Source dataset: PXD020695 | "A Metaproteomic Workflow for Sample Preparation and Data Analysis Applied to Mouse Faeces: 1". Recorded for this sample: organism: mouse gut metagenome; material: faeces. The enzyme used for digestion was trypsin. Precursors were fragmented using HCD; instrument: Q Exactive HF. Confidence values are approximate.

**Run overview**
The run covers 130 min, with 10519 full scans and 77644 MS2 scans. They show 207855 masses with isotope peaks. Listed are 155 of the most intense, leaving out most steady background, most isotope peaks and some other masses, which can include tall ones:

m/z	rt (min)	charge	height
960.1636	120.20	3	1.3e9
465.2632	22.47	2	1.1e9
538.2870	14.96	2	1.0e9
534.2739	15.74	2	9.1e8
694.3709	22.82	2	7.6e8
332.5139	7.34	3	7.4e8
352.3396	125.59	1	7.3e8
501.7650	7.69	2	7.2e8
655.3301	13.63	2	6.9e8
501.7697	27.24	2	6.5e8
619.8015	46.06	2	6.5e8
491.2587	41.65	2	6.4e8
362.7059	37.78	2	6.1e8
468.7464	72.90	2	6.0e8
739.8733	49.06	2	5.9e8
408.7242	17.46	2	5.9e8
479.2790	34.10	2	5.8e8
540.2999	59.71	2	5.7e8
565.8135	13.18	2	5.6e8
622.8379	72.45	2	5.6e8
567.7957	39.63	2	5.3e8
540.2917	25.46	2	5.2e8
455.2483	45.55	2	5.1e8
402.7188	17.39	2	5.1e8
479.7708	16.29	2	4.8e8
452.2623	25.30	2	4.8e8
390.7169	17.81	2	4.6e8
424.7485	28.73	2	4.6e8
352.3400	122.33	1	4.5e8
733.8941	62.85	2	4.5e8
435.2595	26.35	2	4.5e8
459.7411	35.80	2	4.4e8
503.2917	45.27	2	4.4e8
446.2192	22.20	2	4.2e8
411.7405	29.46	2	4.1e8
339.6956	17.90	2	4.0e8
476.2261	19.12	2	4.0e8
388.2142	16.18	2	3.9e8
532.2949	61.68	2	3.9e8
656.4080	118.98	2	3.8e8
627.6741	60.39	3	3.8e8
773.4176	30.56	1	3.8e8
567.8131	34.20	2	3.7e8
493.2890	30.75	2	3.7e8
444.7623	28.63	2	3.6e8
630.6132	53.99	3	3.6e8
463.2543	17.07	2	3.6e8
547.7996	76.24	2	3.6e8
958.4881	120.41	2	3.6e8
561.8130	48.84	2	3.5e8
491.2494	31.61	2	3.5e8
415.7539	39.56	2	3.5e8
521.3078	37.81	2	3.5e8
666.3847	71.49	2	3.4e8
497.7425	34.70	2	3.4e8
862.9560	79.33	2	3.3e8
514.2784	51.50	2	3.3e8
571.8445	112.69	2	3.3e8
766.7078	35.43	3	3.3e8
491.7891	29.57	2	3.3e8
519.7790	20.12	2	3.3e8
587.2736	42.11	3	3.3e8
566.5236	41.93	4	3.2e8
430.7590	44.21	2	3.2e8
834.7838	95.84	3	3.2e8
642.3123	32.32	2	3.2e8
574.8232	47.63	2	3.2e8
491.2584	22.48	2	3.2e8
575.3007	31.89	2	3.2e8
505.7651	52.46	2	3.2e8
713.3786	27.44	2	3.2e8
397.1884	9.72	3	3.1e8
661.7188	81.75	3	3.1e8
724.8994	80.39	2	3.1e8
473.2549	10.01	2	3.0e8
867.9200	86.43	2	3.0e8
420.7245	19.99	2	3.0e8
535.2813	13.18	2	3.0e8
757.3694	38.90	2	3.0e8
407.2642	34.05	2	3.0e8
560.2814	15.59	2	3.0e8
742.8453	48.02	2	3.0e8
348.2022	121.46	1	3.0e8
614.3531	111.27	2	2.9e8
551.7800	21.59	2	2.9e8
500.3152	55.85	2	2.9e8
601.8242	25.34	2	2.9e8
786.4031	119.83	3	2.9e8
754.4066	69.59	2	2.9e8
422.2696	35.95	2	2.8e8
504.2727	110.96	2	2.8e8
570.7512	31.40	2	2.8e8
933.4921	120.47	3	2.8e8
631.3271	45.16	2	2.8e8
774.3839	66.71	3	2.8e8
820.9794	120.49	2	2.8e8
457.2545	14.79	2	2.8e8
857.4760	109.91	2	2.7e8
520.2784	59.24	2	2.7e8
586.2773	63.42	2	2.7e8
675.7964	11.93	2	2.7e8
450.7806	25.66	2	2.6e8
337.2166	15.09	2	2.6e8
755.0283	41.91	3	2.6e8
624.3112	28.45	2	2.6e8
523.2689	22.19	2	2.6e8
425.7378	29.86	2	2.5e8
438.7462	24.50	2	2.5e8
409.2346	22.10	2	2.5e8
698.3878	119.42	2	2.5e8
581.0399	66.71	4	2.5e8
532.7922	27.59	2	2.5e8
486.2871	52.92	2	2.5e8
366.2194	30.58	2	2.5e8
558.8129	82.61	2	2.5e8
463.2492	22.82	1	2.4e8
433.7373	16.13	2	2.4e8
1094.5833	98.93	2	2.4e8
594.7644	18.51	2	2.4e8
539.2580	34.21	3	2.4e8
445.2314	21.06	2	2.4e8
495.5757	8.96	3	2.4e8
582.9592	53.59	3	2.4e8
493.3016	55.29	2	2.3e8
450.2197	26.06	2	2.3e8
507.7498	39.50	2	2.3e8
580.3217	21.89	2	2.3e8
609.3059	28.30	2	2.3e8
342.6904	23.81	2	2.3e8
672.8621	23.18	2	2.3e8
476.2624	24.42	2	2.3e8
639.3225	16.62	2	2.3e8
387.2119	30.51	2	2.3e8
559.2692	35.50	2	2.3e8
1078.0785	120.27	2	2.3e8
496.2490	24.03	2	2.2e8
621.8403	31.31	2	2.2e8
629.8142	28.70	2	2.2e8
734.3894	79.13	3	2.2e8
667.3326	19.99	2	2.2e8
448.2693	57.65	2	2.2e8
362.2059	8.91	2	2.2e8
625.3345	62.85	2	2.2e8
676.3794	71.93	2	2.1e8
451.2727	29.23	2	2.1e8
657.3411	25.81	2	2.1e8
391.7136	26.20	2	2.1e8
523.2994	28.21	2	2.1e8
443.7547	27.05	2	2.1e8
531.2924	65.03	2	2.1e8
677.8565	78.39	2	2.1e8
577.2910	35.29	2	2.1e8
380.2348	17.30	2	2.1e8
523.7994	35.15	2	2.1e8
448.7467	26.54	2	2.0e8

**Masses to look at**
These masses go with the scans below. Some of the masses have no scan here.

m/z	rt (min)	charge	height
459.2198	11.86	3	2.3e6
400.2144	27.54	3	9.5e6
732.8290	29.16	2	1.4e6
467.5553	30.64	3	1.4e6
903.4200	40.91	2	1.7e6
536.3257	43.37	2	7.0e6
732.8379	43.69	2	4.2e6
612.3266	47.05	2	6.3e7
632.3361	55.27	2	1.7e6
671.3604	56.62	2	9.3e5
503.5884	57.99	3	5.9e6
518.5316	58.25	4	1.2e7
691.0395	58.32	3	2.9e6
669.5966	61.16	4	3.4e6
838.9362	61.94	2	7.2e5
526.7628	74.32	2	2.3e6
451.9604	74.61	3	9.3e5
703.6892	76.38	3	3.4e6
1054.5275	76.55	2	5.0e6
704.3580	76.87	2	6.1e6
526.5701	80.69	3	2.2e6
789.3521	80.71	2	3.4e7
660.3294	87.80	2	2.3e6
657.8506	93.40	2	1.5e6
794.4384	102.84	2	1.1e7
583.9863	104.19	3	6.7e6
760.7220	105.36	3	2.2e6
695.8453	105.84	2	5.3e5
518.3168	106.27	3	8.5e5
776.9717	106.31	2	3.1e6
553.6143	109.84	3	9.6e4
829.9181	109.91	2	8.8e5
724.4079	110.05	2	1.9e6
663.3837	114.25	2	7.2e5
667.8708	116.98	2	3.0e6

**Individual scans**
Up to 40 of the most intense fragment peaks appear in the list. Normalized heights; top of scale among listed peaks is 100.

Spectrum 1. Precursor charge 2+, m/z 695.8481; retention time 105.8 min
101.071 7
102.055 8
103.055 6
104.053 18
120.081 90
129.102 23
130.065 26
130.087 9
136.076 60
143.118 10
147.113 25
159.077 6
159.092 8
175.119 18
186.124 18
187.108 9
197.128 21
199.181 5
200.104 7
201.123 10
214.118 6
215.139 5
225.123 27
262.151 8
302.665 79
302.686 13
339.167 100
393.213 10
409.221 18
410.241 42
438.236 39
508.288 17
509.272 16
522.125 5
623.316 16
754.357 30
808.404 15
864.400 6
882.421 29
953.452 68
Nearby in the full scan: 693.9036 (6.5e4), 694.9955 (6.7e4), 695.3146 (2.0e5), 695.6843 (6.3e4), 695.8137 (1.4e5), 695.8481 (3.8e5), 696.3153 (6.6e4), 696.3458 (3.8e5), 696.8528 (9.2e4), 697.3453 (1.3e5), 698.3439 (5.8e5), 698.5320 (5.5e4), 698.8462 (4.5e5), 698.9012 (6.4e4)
Match: [-17.0265]-QLNVAQMDVFSR
Assignment confidence: 99%
Peak identities:
  339.167 b3
  120.081 imm F
  953.452 y8
  410.241 a4
  438.236 b4
  754.357 y6
  882.421 y7
  225.123 b2
  197.128 a2
  175.119 y1
  186.124 NV-CO internal
  409.221 y3
  104.053 imm M
  508.288 y4
  509.272 b5
  623.316 y5
  262.151 y2
  200.104 AQ internal
  101.071 imm Q
  864.400 y7-H2O
  214.118 NV internal

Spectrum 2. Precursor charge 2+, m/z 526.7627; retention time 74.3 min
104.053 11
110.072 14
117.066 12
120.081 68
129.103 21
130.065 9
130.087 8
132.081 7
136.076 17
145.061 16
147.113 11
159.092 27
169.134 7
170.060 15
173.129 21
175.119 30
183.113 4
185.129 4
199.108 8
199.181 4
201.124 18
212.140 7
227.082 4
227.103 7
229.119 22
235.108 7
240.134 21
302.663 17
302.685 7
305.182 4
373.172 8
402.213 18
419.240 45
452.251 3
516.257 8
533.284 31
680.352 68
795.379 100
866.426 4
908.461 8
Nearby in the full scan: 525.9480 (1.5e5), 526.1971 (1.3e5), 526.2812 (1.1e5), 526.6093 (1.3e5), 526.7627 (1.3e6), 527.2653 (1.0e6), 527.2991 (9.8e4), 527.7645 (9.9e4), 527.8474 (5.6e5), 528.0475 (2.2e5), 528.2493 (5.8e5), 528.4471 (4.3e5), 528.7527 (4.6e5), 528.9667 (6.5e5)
Match: GSIDFNPFR
Assignment confidence: 99%
Peak identities:
  795.379 y6
  120.081 imm F
  680.352 y5
  419.240 y3
  533.284 y4
  175.119 y1
  229.119 ID internal
  173.129 SI-CO internal
  240.134 b3-H2O
  201.124 SI internal
  402.213 y3-NH3
  145.061 b2
  117.066 a2
  908.461 y7
  516.257 y4-NH3
  373.172 b4
  183.113 SI-H2O internal

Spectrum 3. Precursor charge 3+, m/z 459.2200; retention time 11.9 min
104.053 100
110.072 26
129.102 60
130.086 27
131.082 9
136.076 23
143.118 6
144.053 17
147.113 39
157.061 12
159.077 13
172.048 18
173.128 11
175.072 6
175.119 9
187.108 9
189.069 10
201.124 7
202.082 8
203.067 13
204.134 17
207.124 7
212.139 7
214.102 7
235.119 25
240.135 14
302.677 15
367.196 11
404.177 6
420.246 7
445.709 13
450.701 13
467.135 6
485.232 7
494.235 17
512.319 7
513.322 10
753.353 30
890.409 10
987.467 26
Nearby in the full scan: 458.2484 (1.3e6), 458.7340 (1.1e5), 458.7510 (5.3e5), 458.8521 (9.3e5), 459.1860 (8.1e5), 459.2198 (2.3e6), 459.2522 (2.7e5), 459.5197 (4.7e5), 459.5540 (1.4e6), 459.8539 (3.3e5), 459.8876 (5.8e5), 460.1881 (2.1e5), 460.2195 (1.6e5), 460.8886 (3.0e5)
Match: MGTVPHGNTNYGK
Assignment confidence: 99%
Peak identities:
  104.053 imm M
  129.102 y1-H2O
  147.113 y1
  753.353 y7
  130.086 y1-NH3
  987.467 y9
  110.072 imm H
  235.119 PH internal
  136.076 imm Y
  494.235 y9++
  204.134 y2
  445.709 y8++
  159.077 GT internal
  173.128 TV-CO internal
  367.196 y3
  890.409 y8
  189.069 b2
  131.082 GT-CO internal
  187.108 y2-NH3
  207.124 PH-CO internal
  201.124 TV internal
  485.232 y9-H2O++

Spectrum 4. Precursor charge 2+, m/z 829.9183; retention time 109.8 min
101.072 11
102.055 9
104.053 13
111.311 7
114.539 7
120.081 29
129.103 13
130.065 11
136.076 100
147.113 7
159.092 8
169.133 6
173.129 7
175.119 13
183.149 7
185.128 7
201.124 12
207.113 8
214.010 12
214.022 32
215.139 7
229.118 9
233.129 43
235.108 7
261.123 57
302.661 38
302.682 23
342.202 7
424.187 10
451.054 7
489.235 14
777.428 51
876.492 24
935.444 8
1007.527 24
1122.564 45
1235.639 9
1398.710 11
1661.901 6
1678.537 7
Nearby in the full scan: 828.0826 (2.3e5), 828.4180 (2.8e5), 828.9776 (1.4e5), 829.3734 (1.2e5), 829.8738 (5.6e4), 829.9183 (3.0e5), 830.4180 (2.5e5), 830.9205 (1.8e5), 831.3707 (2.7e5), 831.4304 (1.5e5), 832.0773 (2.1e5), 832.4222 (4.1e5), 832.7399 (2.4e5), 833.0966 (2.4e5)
Match: YPYLDMVSFGPTLR
Assignment confidence: 99%
Peak identities:
  136.076 imm Y
  261.123 b2
  777.428 y7
  1122.564 y10
  233.129 a2
  120.081 imm F
  876.492 y8
  1007.527 y9
  489.235 PYLD internal
  175.119 y1
  104.053 imm M
  201.124 LD-CO internal
  1398.710 y12
  424.187 b3
  1235.639 y11
  229.118 LD internal
  207.113 SF-CO internal
  215.139 TL internal
  235.108 SF internal

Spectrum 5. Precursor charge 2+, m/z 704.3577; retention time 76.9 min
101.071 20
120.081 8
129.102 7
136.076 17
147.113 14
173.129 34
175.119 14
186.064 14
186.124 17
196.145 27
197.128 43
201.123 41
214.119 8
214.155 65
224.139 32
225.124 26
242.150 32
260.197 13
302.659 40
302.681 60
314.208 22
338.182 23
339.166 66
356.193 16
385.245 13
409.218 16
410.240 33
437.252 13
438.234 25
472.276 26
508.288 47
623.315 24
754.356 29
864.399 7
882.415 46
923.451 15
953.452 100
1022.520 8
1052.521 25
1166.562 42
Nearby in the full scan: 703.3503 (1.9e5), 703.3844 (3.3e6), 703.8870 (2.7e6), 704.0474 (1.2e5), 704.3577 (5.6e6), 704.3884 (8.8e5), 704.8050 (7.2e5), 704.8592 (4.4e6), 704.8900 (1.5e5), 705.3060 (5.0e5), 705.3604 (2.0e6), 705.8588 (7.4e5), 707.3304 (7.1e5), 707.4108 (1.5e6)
Compared with scan 1, the neutral mass is about 17.02 Da heavier. Recurring here: that scan's y1, y3, y4, y5, y6, y7 and y8. Shifted by that mass: that scan's b2 to 242.150, b3 to 356.193.
Match: QLNVAQMDVFSR
Assignment confidence: 99%
Peak identities:
  953.452 y8
  339.166 b3-NH3
  214.155 a2
  508.288 y4
  882.415 y7
  1166.562 y10
  242.150 b2
  224.139 b2-H2O
  754.356 y6
  225.124 b2-NH3
  438.234 b4-NH3
  1052.521 y9
  623.315 y5
  338.182 b3-H2O
  101.071 a1
  186.124 NV-CO internal
  409.218 y3
  356.193 b3
  175.119 y1
  437.252 b4-H2O
  120.081 imm F
  214.119 NV internal
  864.399 y7-H2O

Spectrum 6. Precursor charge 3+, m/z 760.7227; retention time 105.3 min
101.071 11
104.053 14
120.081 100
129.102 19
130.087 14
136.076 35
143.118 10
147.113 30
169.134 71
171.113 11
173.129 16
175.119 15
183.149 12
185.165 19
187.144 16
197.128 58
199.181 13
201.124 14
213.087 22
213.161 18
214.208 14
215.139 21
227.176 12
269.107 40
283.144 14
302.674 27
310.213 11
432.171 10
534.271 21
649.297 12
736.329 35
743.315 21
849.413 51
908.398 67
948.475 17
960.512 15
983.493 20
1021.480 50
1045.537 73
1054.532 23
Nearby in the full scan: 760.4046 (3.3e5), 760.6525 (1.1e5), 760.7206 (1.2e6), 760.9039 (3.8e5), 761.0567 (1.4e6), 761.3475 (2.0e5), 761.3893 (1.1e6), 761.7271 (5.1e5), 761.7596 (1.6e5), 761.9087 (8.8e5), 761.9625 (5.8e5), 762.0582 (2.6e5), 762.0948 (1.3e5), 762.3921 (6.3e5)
Match: MHYETVFILTPVLSDQQMK
Assignment confidence: 99%
Peak identities:
  120.081 imm F
  1045.537 y9
  169.134 PV-CO internal
  908.398 b7
  197.128 PV internal
  849.413 y7
  1021.480 b8
  269.107 b2
  736.329 y6
  136.076 imm Y
  147.113 y1
  215.139 LT internal
  743.315 b6-H2O
  534.271 y4
  129.102 y1-H2O
  185.165 VL-CO internal
  213.161 VL internal
  948.475 y8
  173.129 TV-CO internal
  187.144 LT-CO internal
  201.124 TV internal
  130.087 y1-NH3
  104.053 imm M
  199.181 IL-CO internal
  649.297 y5
  227.176 IL internal
  310.213 PVL internal
  101.071 imm Q
  432.171 b3

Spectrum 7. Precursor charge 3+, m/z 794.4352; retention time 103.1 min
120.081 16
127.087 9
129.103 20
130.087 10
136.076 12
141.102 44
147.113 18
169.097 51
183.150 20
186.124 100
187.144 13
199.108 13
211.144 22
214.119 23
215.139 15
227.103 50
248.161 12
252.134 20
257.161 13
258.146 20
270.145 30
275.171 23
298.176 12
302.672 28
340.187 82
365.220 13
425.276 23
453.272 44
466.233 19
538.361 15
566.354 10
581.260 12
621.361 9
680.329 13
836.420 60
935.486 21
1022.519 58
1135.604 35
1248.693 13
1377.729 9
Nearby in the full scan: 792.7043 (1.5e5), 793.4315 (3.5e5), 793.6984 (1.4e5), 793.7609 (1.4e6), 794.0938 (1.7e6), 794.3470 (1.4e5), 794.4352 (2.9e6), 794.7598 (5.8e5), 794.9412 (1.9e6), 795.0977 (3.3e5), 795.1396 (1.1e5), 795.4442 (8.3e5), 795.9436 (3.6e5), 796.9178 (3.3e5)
Match: NVPATITTPLSPDHLFATIDQK selected as M+2
Assignment confidence: 60%
Peak identities:
  186.124 a2
  270.145 PAT internal
  302.672 y5++
  275.171 y2
  214.119 b2
  258.146 y2-NH3
  252.134 PAT-H2O internal
  129.103 y1-H2O
  466.233 b5-NH3
  147.113 y1
  120.081 imm F
  257.161 y2-H2O
  298.176 PLS internal
  130.087 y1-NH3

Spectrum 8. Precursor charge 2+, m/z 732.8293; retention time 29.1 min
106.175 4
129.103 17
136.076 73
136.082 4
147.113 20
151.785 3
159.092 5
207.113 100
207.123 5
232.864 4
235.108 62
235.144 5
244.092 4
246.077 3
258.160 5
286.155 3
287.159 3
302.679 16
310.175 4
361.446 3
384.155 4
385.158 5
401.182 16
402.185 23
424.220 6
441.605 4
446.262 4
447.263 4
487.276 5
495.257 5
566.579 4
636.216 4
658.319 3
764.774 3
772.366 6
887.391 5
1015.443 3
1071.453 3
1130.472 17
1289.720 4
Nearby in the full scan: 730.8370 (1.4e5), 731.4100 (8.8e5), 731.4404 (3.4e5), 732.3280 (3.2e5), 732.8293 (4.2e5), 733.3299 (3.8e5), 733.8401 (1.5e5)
Match: AYVDQDNYANYK selected as M+1
Assignment confidence: 99%
Peak identities:
  207.113 a2
  136.076 imm Y
  235.108 b2
  147.113 y1
  1130.472 y9
  129.103 y1-H2O
  424.220 y3
  772.366 y6
  887.391 y7
  495.257 y4
  244.092 DQ internal
  310.175 y2
  658.319 y5
  1015.443 y8

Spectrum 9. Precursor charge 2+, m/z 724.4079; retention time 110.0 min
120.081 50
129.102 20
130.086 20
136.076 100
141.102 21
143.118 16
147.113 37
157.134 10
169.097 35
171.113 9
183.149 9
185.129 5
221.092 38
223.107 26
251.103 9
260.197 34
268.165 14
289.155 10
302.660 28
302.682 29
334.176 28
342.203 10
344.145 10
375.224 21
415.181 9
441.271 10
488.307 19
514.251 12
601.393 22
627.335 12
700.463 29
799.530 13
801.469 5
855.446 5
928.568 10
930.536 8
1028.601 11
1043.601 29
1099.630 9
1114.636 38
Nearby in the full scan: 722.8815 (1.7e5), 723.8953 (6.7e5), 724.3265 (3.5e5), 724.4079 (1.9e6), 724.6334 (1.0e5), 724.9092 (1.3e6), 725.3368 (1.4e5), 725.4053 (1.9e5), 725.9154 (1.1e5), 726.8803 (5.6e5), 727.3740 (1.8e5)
Match: YGIADEVVLLDIK
Assignment confidence: 99%
Peak identities:
  136.076 imm Y
  221.092 b2
  1114.636 y10
  147.113 y1
  260.197 y2
  1043.601 y9
  700.463 y6
  334.176 b3
  601.393 y5
  375.224 y3
  130.086 y1-NH3
  129.102 y1-H2O
  488.307 y4
  143.118 GI-CO internal
  799.530 y7
  928.568 y8
  441.271 EVVL internal
  342.203 LLD internal
  157.134 IA-CO internal
  344.145 DEV internal
  171.113 GI internal
  415.181 ADEV internal
  185.129 IA internal

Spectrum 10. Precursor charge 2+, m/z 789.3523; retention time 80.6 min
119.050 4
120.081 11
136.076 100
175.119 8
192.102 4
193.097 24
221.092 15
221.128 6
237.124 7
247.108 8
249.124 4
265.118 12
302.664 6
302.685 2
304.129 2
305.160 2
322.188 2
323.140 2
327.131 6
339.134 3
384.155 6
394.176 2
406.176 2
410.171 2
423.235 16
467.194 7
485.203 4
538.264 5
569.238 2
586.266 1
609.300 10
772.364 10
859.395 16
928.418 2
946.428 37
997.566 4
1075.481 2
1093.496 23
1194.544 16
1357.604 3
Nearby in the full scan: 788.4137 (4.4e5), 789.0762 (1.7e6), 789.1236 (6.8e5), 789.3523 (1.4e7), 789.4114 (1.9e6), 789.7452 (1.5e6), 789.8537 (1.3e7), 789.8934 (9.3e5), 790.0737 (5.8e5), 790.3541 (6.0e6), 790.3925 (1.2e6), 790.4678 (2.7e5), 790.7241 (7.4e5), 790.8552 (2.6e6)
Match: GYYTFSSYADTFR
Assignment confidence: 99%
Peak identities:
  136.076 imm Y
  946.428 y8
  193.097 a2
  1093.496 y9
  423.235 y3
  1194.544 y10
  859.395 y7
  221.092 b2
  265.118 YT internal
  120.081 imm F
  609.300 y5
  772.364 y6
  247.108 YT-H2O internal
  175.119 y1
  237.124 YT-CO internal
  467.194 b4-H2O
  384.155 b3
  221.128 TF-CO internal
  538.264 y4
  485.203 b4
  249.124 TF internal
  1357.604 y11
  322.188 y2
  928.418 y8-H2O
  1075.481 y9-H2O
  305.160 y2-NH3

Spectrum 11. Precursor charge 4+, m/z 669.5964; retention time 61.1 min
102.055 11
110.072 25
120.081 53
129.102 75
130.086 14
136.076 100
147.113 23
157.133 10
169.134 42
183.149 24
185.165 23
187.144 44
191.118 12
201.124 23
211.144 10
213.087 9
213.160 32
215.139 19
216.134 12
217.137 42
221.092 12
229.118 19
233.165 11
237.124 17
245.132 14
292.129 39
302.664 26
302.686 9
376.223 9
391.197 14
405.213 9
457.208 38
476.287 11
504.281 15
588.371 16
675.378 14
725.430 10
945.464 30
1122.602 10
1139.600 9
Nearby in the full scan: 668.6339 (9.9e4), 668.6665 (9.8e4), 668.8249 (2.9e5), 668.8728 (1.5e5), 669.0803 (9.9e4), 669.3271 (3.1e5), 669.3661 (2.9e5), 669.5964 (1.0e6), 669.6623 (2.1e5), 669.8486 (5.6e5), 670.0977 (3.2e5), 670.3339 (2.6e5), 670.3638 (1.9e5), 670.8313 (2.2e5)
Match: IMENGHEDLASKPIADDIHTLNLK selected as M+1
Assignment confidence: 80%
Close rivals: IMEN[+0.9840]GHEDLASKPIADDIHTLNLK, probability 5%
Deamidation and a 13C precursor both add about 1 Da.
Peak identities for the first candidate:
  129.102 y1-H2O
  217.137 a2
  110.072 imm H
  147.113 y1
  588.371 y5
  130.086 y1-NH3
  245.132 b2
  675.378 y12++
  102.055 imm E
  725.430 y6
  1139.600 y10

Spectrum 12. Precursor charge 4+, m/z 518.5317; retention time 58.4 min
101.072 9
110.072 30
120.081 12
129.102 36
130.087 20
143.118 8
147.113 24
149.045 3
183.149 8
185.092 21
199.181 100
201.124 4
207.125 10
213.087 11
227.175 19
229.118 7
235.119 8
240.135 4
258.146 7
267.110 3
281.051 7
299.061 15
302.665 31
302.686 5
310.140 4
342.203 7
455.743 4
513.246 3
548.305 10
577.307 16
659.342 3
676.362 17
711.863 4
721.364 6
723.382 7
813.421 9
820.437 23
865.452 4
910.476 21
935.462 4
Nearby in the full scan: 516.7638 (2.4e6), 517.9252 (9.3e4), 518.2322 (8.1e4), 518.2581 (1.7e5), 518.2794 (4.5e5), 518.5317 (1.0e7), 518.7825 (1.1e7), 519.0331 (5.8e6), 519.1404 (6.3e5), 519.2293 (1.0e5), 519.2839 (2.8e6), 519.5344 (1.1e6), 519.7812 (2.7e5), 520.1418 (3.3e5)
Match: LLDPPLHEFVPHQTATQK
Assignment confidence: 90%
Peak identities:
  199.181 a2
  129.102 y1-H2O
  110.072 imm H
  147.113 y1
  910.476 y8
  185.092 DP-CO internal
  130.087 y1-NH3
  227.175 b2
  676.362 y6
  577.307 y15+++
  120.081 imm F
  213.087 DP internal
  548.305 y5
  207.125 PH-CO internal
  813.421 y7
  101.072 imm Q
  235.119 PH internal
  258.146 y2-NH3
  229.118 LD internal
  723.382 PLHEFV internal
  342.203 b3
  721.364 PPLHEF internal
  310.140 DPP internal
  455.743 y8++
  201.124 LD-CO internal
  711.863 y12++
  865.452 y15++
  513.246 HEFV internal
  267.110 HE internal
  659.342 y6-NH3

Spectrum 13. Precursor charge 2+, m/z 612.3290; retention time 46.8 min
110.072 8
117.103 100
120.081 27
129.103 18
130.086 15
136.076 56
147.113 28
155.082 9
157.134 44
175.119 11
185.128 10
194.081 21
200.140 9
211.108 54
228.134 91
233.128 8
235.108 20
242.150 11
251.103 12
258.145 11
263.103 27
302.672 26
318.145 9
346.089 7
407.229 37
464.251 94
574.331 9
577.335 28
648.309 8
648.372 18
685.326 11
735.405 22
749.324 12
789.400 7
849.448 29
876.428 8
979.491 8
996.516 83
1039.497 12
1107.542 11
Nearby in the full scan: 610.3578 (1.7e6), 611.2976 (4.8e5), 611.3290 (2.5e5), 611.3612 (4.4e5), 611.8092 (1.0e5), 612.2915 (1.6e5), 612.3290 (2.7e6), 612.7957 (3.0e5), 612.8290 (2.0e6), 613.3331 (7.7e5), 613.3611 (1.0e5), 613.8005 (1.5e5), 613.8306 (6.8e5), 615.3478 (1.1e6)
Match: VQFNSAIGPYK
Assignment confidence: 99%
Peak identities:
  464.251 y4
  228.134 b2
  996.516 y9
  136.076 imm Y
  211.108 b2-NH3
  157.134 AI-CO internal
  407.229 y3
  849.448 y8
  147.113 y1
  577.335 y5
  120.081 imm F
  735.405 y7
  129.103 y1-H2O
  648.372 y6
  130.086 y1-NH3
  1107.542 y10-NH3
  242.150 AIG internal
  185.128 AI internal
  200.140 a2
  155.082 GP internal
  318.145 GPY internal
  979.491 y9-NH3

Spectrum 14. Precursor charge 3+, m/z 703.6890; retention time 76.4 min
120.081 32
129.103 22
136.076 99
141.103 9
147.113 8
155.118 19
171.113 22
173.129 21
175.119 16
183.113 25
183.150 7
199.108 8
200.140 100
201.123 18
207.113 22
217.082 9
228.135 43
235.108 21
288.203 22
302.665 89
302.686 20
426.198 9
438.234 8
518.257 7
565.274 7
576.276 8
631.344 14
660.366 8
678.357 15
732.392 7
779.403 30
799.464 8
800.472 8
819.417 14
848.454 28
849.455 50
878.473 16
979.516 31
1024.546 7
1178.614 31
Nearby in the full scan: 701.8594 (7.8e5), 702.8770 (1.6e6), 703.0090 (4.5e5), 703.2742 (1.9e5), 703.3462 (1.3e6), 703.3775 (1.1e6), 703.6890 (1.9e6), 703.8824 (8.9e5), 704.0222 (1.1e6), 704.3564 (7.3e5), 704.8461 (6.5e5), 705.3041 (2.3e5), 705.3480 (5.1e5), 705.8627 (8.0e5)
Match: IGSYNPNTNPATVTLNFER selected as M+1
Assignment confidence: 85%
Peak identities:
  136.076 imm Y
  120.081 imm F
  979.516 y8
  779.403 y6
  171.113 b2
  878.473 y7
  175.119 y1
  678.357 y5
  565.274 y4

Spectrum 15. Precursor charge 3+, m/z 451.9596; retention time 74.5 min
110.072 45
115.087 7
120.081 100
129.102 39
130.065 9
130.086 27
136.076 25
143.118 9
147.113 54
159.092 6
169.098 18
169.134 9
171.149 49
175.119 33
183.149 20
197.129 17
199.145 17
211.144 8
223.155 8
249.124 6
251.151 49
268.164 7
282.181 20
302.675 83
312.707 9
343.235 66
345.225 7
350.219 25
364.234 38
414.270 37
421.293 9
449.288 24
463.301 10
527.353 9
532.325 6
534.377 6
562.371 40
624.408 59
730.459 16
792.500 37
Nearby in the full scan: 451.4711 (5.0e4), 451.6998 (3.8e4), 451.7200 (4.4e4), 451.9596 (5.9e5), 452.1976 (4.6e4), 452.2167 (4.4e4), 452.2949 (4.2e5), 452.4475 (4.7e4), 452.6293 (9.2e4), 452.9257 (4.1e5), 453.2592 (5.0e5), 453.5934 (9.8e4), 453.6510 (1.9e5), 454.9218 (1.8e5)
Match: VVLHLPAPLAPVK
Assignment confidence: 99%
Peak identities:
  343.235 y3
  624.408 y6
  147.113 y1
  251.151 LH internal
  171.149 a2
  110.072 imm H
  562.371 b5
  129.102 y1-H2O
  364.234 LHL internal
  792.500 y8
  414.270 y4
  130.086 y1-NH3
  350.219 VLH internal
  449.288 b4
  183.149 LP-CO internal
  282.181 LPA internal
  169.098 PA internal
  199.145 b2
  197.129 PV internal
  730.459 b7
  463.301 VLHL internal
  169.134 PV-CO internal
  312.707 y6++
  527.353 y5
  421.293 a4
  223.155 LH-CO internal
  211.144 LP internal
  268.164 APV internal
  534.377 a5

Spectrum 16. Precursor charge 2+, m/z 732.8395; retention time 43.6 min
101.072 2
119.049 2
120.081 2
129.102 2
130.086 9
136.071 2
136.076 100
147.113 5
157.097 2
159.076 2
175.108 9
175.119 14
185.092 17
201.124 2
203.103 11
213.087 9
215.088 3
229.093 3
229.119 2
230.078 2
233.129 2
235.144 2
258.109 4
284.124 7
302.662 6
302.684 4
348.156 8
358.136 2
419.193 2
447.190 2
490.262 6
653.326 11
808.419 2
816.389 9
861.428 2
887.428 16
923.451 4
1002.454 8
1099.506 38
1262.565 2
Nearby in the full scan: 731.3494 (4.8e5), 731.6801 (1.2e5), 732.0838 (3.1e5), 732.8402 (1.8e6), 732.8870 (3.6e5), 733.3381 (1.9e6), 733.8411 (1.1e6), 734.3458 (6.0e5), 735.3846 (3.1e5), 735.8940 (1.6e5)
Match: TTYPDAYYTVDR
Assignment confidence: 99%
Peak identities:
  136.076 imm Y
  1099.506 y9
  185.092 b2-H2O
  887.428 y7
  175.119 y1
  653.326 y5
  203.103 b2
  213.087 PD internal
  816.389 y6
  175.108 a2
  348.156 b3-H2O
  1002.454 y8
  284.124 PDA internal
  490.262 y4
  201.124 TV internal
  1262.565 y10
  447.190 YPDA internal

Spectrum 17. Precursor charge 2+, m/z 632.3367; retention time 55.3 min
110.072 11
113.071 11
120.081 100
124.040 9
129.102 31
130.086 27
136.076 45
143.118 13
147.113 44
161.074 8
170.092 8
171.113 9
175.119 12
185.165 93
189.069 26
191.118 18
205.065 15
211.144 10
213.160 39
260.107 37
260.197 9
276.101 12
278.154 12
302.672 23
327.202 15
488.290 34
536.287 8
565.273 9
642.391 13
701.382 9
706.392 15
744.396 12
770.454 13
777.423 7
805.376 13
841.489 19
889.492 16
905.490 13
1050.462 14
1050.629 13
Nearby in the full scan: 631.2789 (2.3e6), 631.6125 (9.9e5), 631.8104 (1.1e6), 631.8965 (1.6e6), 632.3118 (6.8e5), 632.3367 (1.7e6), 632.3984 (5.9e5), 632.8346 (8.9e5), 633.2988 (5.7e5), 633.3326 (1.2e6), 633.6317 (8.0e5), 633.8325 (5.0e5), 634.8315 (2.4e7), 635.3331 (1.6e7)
Match: GMAVAQGILTM[+15.9949]R
Assignment confidence: 90%
Peak identities:
  260.107 b3
  189.069 b2
  841.489 y8-CH4SO
  706.392 y6
  905.490 y8
  642.391 y6-CH4SO
  770.454 y7-CH4SO
  175.119 y1
  161.074 a2
  536.287 y4

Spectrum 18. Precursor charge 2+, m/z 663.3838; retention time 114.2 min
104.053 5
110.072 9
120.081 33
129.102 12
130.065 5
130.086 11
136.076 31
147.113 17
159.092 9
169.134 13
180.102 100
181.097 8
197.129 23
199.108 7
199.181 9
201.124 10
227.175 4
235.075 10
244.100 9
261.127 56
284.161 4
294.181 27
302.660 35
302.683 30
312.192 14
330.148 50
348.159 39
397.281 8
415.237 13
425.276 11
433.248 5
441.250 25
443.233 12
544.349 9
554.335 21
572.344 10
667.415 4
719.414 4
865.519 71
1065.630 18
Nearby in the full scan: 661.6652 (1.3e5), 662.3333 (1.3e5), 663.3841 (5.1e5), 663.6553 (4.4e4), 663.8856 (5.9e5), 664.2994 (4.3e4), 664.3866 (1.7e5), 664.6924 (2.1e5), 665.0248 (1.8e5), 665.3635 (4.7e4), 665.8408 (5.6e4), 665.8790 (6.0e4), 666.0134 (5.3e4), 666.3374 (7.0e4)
Match: IM[+15.9949]SIPTILFFK
Assignment confidence: 99%
Peak identities:
  865.519 y7
  261.127 b2
  330.148 b3-H2O
  348.159 b3
  120.081 imm F
  294.181 y2
  441.250 y3
  197.129 b2-CH4SO
  554.335 y4
  1065.630 y9
  147.113 y1
  312.192 IPT internal
  129.102 y1-H2O
  443.233 b4-H2O
  425.276 IPTI internal
  130.086 y1-NH3
  235.075 M[+15.9949]S internal
  572.344 PTILF internal
  201.124 SI internal
  199.181 IL-CO internal
  181.097 PT-H2O internal
  199.108 PT internal
  104.053 imm M
  284.161 b3-CH4SO
  667.415 y5
  227.175 IL internal
  719.414 PTILFF internal

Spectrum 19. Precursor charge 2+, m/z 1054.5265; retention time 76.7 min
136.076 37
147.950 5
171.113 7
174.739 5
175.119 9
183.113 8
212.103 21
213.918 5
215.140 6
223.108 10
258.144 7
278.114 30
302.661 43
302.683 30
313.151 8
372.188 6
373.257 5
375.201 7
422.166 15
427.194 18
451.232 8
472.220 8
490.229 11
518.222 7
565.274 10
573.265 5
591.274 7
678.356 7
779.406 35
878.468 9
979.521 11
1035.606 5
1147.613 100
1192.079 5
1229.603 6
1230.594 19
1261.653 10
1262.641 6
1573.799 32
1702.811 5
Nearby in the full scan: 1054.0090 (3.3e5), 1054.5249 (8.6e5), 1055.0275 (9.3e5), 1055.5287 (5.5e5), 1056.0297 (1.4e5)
Match: IGSYNPNTNPATVTLNFER
Assignment confidence: 99%
Peak identities:
  1147.613 y10
  136.076 imm Y
  779.406 y6
  1573.799 y14
  278.114 YN internal
  212.103 NP internal
  427.194 NPNT internal
  422.166 GSYN internal
  979.521 y8
  565.274 y4
  1261.653 y11
  175.119 y1
  878.468 y7
  313.151 PNT internal
  451.232 y3
  678.356 y5
  258.144 b3
  518.222 b5-NH3
  171.113 b2
  375.201 LNF internal
  215.140 TL internal

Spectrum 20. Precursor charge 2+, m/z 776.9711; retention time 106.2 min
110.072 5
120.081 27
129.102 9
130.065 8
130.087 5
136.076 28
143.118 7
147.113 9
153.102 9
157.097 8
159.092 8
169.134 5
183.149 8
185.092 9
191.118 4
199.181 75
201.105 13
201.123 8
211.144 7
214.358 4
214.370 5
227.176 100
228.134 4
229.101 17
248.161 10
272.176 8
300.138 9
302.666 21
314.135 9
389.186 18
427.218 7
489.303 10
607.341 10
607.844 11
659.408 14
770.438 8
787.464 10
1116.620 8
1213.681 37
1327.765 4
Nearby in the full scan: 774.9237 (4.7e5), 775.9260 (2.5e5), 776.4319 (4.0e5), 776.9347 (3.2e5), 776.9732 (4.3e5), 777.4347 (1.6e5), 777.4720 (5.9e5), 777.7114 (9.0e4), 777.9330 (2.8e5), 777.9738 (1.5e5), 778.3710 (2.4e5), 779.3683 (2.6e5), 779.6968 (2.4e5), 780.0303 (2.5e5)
Match: IIIPSEIQGIAGLTK
Assignment confidence: 99%
Peak identities:
  227.176 b2
  199.181 a2
  1213.681 y12
  659.408 y7
  607.844 y12++ isotope
  489.303 y5
  607.341 y12++
  787.464 y8
  248.161 y2
  129.102 y1-H2O
  314.135 PSE internal
  147.113 y1
  185.092 PS internal
  183.149 IP-CO internal
  157.097 PS-CO internal
  1116.620 y11
  770.438 y8-NH3
  427.218 IPSE internal
  211.144 IP internal
  130.087 y1-NH3

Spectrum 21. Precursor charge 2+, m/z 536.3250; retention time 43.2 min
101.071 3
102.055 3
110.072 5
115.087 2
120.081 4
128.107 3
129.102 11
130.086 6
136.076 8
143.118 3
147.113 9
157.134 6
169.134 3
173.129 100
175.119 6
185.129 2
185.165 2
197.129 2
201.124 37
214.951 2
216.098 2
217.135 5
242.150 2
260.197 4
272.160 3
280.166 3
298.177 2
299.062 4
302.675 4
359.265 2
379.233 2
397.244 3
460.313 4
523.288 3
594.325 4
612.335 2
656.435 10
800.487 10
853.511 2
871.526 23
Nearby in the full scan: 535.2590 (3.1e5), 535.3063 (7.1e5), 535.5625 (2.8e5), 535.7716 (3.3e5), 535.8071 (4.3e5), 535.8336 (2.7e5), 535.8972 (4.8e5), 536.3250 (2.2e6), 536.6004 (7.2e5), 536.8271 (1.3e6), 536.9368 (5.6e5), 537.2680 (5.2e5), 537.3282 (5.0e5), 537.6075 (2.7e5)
Match: SLAGSPVTVIK
Assignment confidence: 98%
Peak identities:
  173.129 a2
  201.124 b2
  871.526 y9
  129.102 y1-H2O
  656.435 y6
  800.487 y8
  147.113 y1
  157.134 LA-CO internal
  130.086 y1-NH3
  460.313 y4
  594.325 b7-H2O
  260.197 y2
  397.244 PVTV internal
  169.134 PV-CO internal
  280.166 PVT-H2O internal
  272.160 b3
  197.129 PV internal
  242.150 LAG internal
  359.265 y3
  185.129 LA internal
  298.177 PVT internal
  853.511 y9-H2O
  612.335 b7
  216.098 AGS internal

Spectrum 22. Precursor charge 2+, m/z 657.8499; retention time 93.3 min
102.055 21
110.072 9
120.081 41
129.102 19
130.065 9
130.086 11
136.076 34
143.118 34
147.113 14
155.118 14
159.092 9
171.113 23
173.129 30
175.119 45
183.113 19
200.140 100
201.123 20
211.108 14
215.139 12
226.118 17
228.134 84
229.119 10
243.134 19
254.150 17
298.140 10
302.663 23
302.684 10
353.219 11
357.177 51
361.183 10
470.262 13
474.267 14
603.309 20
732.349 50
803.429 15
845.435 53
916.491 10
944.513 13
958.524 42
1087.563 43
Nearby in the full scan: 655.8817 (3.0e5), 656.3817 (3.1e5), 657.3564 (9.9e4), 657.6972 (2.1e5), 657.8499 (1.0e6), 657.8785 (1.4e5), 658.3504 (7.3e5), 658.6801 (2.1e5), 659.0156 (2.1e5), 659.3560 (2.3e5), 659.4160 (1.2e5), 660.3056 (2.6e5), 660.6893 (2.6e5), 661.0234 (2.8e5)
Match: NLELIEEIADR
Assignment confidence: 99%
Peak identities:
  200.140 a2
  228.134 b2
  845.435 y7
  357.177 b3
  732.349 y6
  175.119 y1
  1087.563 y9
  958.524 y8
  102.055 imm E
  603.309 y5
  243.134 LE internal
  211.108 b2-NH3
  474.267 y4
  470.262 b4
  215.139 LE-CO internal
  361.183 y3

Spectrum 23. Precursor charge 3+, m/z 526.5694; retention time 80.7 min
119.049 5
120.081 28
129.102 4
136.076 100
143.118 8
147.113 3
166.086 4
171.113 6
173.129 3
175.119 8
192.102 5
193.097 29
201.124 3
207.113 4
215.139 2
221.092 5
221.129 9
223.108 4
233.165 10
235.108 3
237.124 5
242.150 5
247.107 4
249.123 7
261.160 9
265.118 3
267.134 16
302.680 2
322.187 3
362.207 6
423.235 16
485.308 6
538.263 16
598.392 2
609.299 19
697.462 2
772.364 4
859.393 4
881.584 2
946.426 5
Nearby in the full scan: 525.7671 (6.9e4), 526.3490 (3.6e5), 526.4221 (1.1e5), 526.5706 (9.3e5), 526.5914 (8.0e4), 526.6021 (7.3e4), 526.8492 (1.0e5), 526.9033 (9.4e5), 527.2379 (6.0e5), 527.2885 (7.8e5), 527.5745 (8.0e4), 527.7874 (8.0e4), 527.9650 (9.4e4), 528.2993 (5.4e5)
Same neutral mass as scan 10, at another charge and at about the same time. Recurring here: that scan's y1, y2, y3, y4, y5, y6, y7 and y8.
Match: GYYTFSSYADTFR
Assignment confidence: 99%
Peak identities:
  136.076 imm Y
  193.097 a2
  120.081 imm F
  609.299 y5
  538.263 y4
  423.235 y3
  221.129 TF-CO internal
  175.119 y1
  249.123 TF internal
  237.124 YT-CO internal
  946.426 y8
  221.092 b2
  772.364 y6
  247.107 YT-H2O internal
  207.113 FS-CO internal
  859.393 y7
  265.118 YT internal
  322.187 y2
  235.108 FS internal

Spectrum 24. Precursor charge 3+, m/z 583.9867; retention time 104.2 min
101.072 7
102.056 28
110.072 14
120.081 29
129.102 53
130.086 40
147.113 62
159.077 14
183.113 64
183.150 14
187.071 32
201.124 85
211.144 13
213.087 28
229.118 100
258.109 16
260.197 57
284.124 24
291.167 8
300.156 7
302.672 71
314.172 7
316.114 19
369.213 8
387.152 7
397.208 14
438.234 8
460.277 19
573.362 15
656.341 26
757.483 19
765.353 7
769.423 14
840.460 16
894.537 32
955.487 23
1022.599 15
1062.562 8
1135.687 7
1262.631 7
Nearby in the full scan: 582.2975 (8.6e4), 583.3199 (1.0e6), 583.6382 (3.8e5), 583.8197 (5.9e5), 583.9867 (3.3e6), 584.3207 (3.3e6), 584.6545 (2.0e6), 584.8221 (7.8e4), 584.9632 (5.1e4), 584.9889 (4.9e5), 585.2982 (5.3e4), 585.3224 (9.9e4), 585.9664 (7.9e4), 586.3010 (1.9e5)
Match: LDAGEELQHALLAEIK
Assignment confidence: 99%
Peak identities:
  229.118 b2
  201.124 a2
  147.113 y1
  260.197 y2
  129.102 y1-H2O
  130.086 y1-NH3
  894.537 y8
  187.071 DA internal
  102.056 imm E
  316.114 GEE internal
  757.483 y7
  460.277 y4
  258.109 AGE internal
  573.362 y5
  1022.599 y9
  110.072 imm H
  159.077 DA-CO internal
  1135.687 y10
  101.072 imm Q
  300.156 b3
  314.172 LAE internal
  387.152 AGEE internal

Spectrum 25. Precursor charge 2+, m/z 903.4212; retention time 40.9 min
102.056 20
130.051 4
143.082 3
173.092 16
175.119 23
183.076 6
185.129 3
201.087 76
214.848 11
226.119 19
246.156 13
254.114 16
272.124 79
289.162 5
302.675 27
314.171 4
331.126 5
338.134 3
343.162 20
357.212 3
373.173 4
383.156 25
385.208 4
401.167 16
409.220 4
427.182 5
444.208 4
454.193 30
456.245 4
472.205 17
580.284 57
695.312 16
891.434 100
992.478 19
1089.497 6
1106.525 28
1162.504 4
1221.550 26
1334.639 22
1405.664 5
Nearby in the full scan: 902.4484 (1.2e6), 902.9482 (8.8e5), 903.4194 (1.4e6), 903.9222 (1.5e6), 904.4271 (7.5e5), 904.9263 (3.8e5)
Match: EAAEALDNTPVDGNYAR
Assignment confidence: 99%
Peak identities:
  891.434 y8
  272.124 b3
  201.087 b2
  580.284 y5
  454.193 b5-H2O
  1106.525 y10
  1221.550 y11
  383.156 b4-H2O
  175.119 y1
  1334.639 y12
  343.162 LDN internal
  102.056 a1
  992.478 y9
  472.205 b5
  401.167 b4
  254.114 b3-H2O
  695.312 y6
  173.092 a2
  246.156 y2
  183.076 b2-H2O
  1089.497 y10-NH3
  1405.664 y13
  331.126 DNT internal
  385.208 AEAL internal
  444.208 a5
  409.220 y3
  373.173 a4
  314.171 EAL internal
  185.129 AL internal
  143.082 AA internal

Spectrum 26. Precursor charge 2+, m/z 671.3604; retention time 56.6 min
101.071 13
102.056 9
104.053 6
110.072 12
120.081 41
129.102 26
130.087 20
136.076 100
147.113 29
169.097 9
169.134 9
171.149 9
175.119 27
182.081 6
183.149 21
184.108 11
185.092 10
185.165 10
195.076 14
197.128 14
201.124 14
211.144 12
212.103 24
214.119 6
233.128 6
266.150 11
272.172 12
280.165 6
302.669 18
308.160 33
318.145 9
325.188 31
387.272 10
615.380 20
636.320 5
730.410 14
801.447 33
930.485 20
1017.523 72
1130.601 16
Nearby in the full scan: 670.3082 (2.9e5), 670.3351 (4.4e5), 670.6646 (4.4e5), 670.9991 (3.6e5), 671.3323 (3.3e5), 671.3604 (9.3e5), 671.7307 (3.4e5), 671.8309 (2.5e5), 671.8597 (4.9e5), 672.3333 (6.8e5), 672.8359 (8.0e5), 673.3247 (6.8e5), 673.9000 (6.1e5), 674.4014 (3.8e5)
Match: NPISEADVEIVR
Assignment confidence: 90%
Peak identities:
  1017.523 y9
  801.447 y7
  308.160 b3-NH3
  325.188 b3
  175.119 y1
  212.103 b2
  183.149 PI-CO internal
  930.485 y8
  615.380 y5
  1130.601 y10
  730.410 y6
  201.124 IS internal
  195.076 b2-NH3
  211.144 PI internal
  184.108 a2
  387.272 y3
  102.056 imm E

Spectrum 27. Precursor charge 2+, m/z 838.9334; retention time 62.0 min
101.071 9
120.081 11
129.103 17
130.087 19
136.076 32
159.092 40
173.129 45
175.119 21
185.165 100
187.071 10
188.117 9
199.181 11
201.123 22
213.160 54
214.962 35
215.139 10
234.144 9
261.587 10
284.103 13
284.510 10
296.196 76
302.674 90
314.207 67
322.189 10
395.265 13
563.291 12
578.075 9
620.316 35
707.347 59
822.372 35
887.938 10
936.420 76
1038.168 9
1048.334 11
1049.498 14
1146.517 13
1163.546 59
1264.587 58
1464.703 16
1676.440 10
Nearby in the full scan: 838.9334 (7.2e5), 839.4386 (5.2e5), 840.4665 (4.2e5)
Match: VITVTNLNDSGPGSFR
Assignment confidence: 99%
Peak identities:
  185.165 a2
  936.420 y9
  296.196 b3-H2O
  314.207 b3
  707.347 y7
  1163.546 y11
  1264.587 y12
  213.160 b2
  173.129 TV-CO internal
  620.316 y6
  822.372 y8
  201.123 TV internal
  175.119 y1
  1464.703 y14
  1049.498 y10
  1146.517 y11-NH3
  395.265 b4-H2O
  563.291 y5
  120.081 imm F
  322.189 y2
  215.139 IT internal

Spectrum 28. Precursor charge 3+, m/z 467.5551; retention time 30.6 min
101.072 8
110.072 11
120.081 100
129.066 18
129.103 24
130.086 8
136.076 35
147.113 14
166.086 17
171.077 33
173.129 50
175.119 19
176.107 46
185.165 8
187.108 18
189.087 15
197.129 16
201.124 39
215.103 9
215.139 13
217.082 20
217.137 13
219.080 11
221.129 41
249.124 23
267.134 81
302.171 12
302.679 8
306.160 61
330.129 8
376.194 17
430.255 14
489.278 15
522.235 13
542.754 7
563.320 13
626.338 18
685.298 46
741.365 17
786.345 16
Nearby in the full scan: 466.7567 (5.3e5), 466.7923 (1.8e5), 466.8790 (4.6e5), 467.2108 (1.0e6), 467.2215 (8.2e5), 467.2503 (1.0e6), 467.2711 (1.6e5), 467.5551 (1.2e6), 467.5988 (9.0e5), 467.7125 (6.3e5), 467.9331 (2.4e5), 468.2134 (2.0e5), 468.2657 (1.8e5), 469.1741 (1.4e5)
Match: TDVDDIDHLSNR selected as M+1
Assignment confidence: 90%
Peak identities:
  217.082 b2
  175.119 y1
  626.338 y5
  376.194 y3
  741.365 y6
  489.278 y4
  189.087 a2
  110.072 imm H
  542.754 y9++

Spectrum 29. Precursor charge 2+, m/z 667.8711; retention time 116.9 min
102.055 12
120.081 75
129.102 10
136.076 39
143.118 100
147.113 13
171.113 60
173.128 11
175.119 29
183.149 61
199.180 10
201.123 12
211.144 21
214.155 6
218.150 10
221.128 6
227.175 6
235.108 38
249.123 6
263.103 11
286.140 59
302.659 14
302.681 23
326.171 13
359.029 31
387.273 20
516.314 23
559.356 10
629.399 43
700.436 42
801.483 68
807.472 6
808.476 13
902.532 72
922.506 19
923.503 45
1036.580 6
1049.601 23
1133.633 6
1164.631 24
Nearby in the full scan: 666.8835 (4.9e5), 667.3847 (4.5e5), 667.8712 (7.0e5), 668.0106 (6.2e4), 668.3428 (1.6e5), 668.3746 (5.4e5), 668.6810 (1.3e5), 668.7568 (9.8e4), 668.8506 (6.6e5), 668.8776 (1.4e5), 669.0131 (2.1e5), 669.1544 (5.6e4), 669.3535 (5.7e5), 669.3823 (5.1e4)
Match: GLDFTTALELVR
Assignment confidence: 99%
Peak identities:
  143.118 a2
  120.081 imm F
  902.532 y8
  801.483 y7
  171.113 b2
  286.140 b3
  629.399 y5
  700.436 y6
  235.108 DF-CO internal
  175.119 y1
  1164.631 y10
  1049.601 y9
  516.314 y4
  387.273 y3
  102.055 imm E
  263.103 DF internal
  249.123 FT internal
  221.128 FT-CO internal

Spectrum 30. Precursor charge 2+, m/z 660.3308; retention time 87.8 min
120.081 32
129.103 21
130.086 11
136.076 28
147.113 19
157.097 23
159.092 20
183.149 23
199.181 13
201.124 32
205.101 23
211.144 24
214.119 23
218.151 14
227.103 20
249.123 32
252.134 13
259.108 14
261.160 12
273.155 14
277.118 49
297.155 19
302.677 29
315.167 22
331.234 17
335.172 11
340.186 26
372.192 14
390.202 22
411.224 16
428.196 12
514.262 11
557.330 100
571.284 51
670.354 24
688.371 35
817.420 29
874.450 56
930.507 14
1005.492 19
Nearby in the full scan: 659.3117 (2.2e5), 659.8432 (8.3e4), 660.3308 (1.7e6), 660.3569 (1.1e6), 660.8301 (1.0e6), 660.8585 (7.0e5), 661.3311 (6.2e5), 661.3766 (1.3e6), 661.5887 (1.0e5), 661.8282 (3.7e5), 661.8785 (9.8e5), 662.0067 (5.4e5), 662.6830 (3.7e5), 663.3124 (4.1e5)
Match: GGVTMWMPEIAK
Assignment confidence: 99%
Peak identities:
  557.330 y5
  874.450 y7
  688.371 y6
  201.124 y2-NH3
  340.186 PEI internal
  670.354 y6-H2O
  214.119 b3
  157.097 GV internal
  315.167 b4
  129.103 y1-H2O
  159.092 imm W
  227.103 PE internal
  147.113 y1
  297.155 b4-H2O
  1005.492 y8
  331.234 y3
  411.224 PEIA internal
  218.151 y2
  428.196 b5-H2O
  130.086 y1-NH3

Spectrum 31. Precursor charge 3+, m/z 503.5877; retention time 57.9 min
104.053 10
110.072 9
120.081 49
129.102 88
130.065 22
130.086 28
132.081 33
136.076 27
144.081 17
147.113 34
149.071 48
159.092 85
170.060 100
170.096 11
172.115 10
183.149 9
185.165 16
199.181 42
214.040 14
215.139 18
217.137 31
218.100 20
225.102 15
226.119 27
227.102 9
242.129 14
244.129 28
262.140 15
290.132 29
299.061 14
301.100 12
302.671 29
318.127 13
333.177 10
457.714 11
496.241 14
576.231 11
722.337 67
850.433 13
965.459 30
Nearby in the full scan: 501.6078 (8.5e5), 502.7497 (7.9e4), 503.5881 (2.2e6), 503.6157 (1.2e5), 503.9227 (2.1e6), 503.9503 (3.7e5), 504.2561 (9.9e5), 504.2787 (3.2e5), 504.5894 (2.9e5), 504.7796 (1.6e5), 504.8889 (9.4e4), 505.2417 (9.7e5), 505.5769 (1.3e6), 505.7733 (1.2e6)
Match: WMLIDKPEYADK
Assignment confidence: 99%
Peak identities:
  129.102 y1-H2O
  159.092 imm W
  722.337 y6
  147.113 y1
  965.459 y8
  290.132 a2
  130.086 y1-NH3
  244.129 y2-H2O
  136.076 imm Y
  262.140 y2
  496.241 y4
  318.127 b2
  850.433 y7
  576.231 PEYAD internal
  104.053 imm M
  333.177 y3

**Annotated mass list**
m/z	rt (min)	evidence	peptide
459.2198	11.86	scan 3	MGTVPHGNTNYGK
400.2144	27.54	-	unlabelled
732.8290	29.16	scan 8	AYVDQDNYANYK selected as M+1
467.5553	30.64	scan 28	TDVDDIDHLSNR selected as M+1
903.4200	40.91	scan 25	EAAEALDNTPVDGNYAR
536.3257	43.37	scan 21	SLAGSPVTVIK
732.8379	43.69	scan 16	TTYPDAYYTVDR
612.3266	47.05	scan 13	VQFNSAIGPYK
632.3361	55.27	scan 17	GMAVAQGILTM[+15.9949]R
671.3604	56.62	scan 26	NPISEADVEIVR
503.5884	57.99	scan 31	WMLIDKPEYADK
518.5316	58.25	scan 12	LLDPPLHEFVPHQTATQK
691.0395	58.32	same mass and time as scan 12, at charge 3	LLDPPLHEFVPHQTATQK
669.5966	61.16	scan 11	IMENGHEDLASKPIADDIHTLNLK selected as M+1 (uncertain)
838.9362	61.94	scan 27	VITVTNLNDSGPGSFR
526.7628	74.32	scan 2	GSIDFNPFR
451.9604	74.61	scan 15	VVLHLPAPLAPVK
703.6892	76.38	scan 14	IGSYNPNTNPATVTLNFER selected as M+1
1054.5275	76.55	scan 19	IGSYNPNTNPATVTLNFER
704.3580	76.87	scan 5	QLNVAQMDVFSR
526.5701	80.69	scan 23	GYYTFSSYADTFR
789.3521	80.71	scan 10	GYYTFSSYADTFR
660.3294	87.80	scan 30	GGVTMWMPEIAK
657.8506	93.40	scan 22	NLELIEEIADR
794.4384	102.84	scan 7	NVPATITTPLSPDHLFATIDQK selected as M+2 (uncertain)
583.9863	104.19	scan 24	LDAGEELQHALLAEIK
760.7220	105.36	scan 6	MHYETVFILTPVLSDQQMK
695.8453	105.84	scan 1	[-17.0265]-QLNVAQMDVFSR
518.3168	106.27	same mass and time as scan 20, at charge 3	IIIPSEIQGIAGLTK
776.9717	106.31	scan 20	IIIPSEIQGIAGLTK
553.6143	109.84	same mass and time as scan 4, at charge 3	YPYLDMVSFGPTLR
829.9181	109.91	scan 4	YPYLDMVSFGPTLR
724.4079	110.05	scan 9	YGIADEVVLLDIK
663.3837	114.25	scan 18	IM[+15.9949]SIPTILFFK
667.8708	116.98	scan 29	GLDFTTALELVR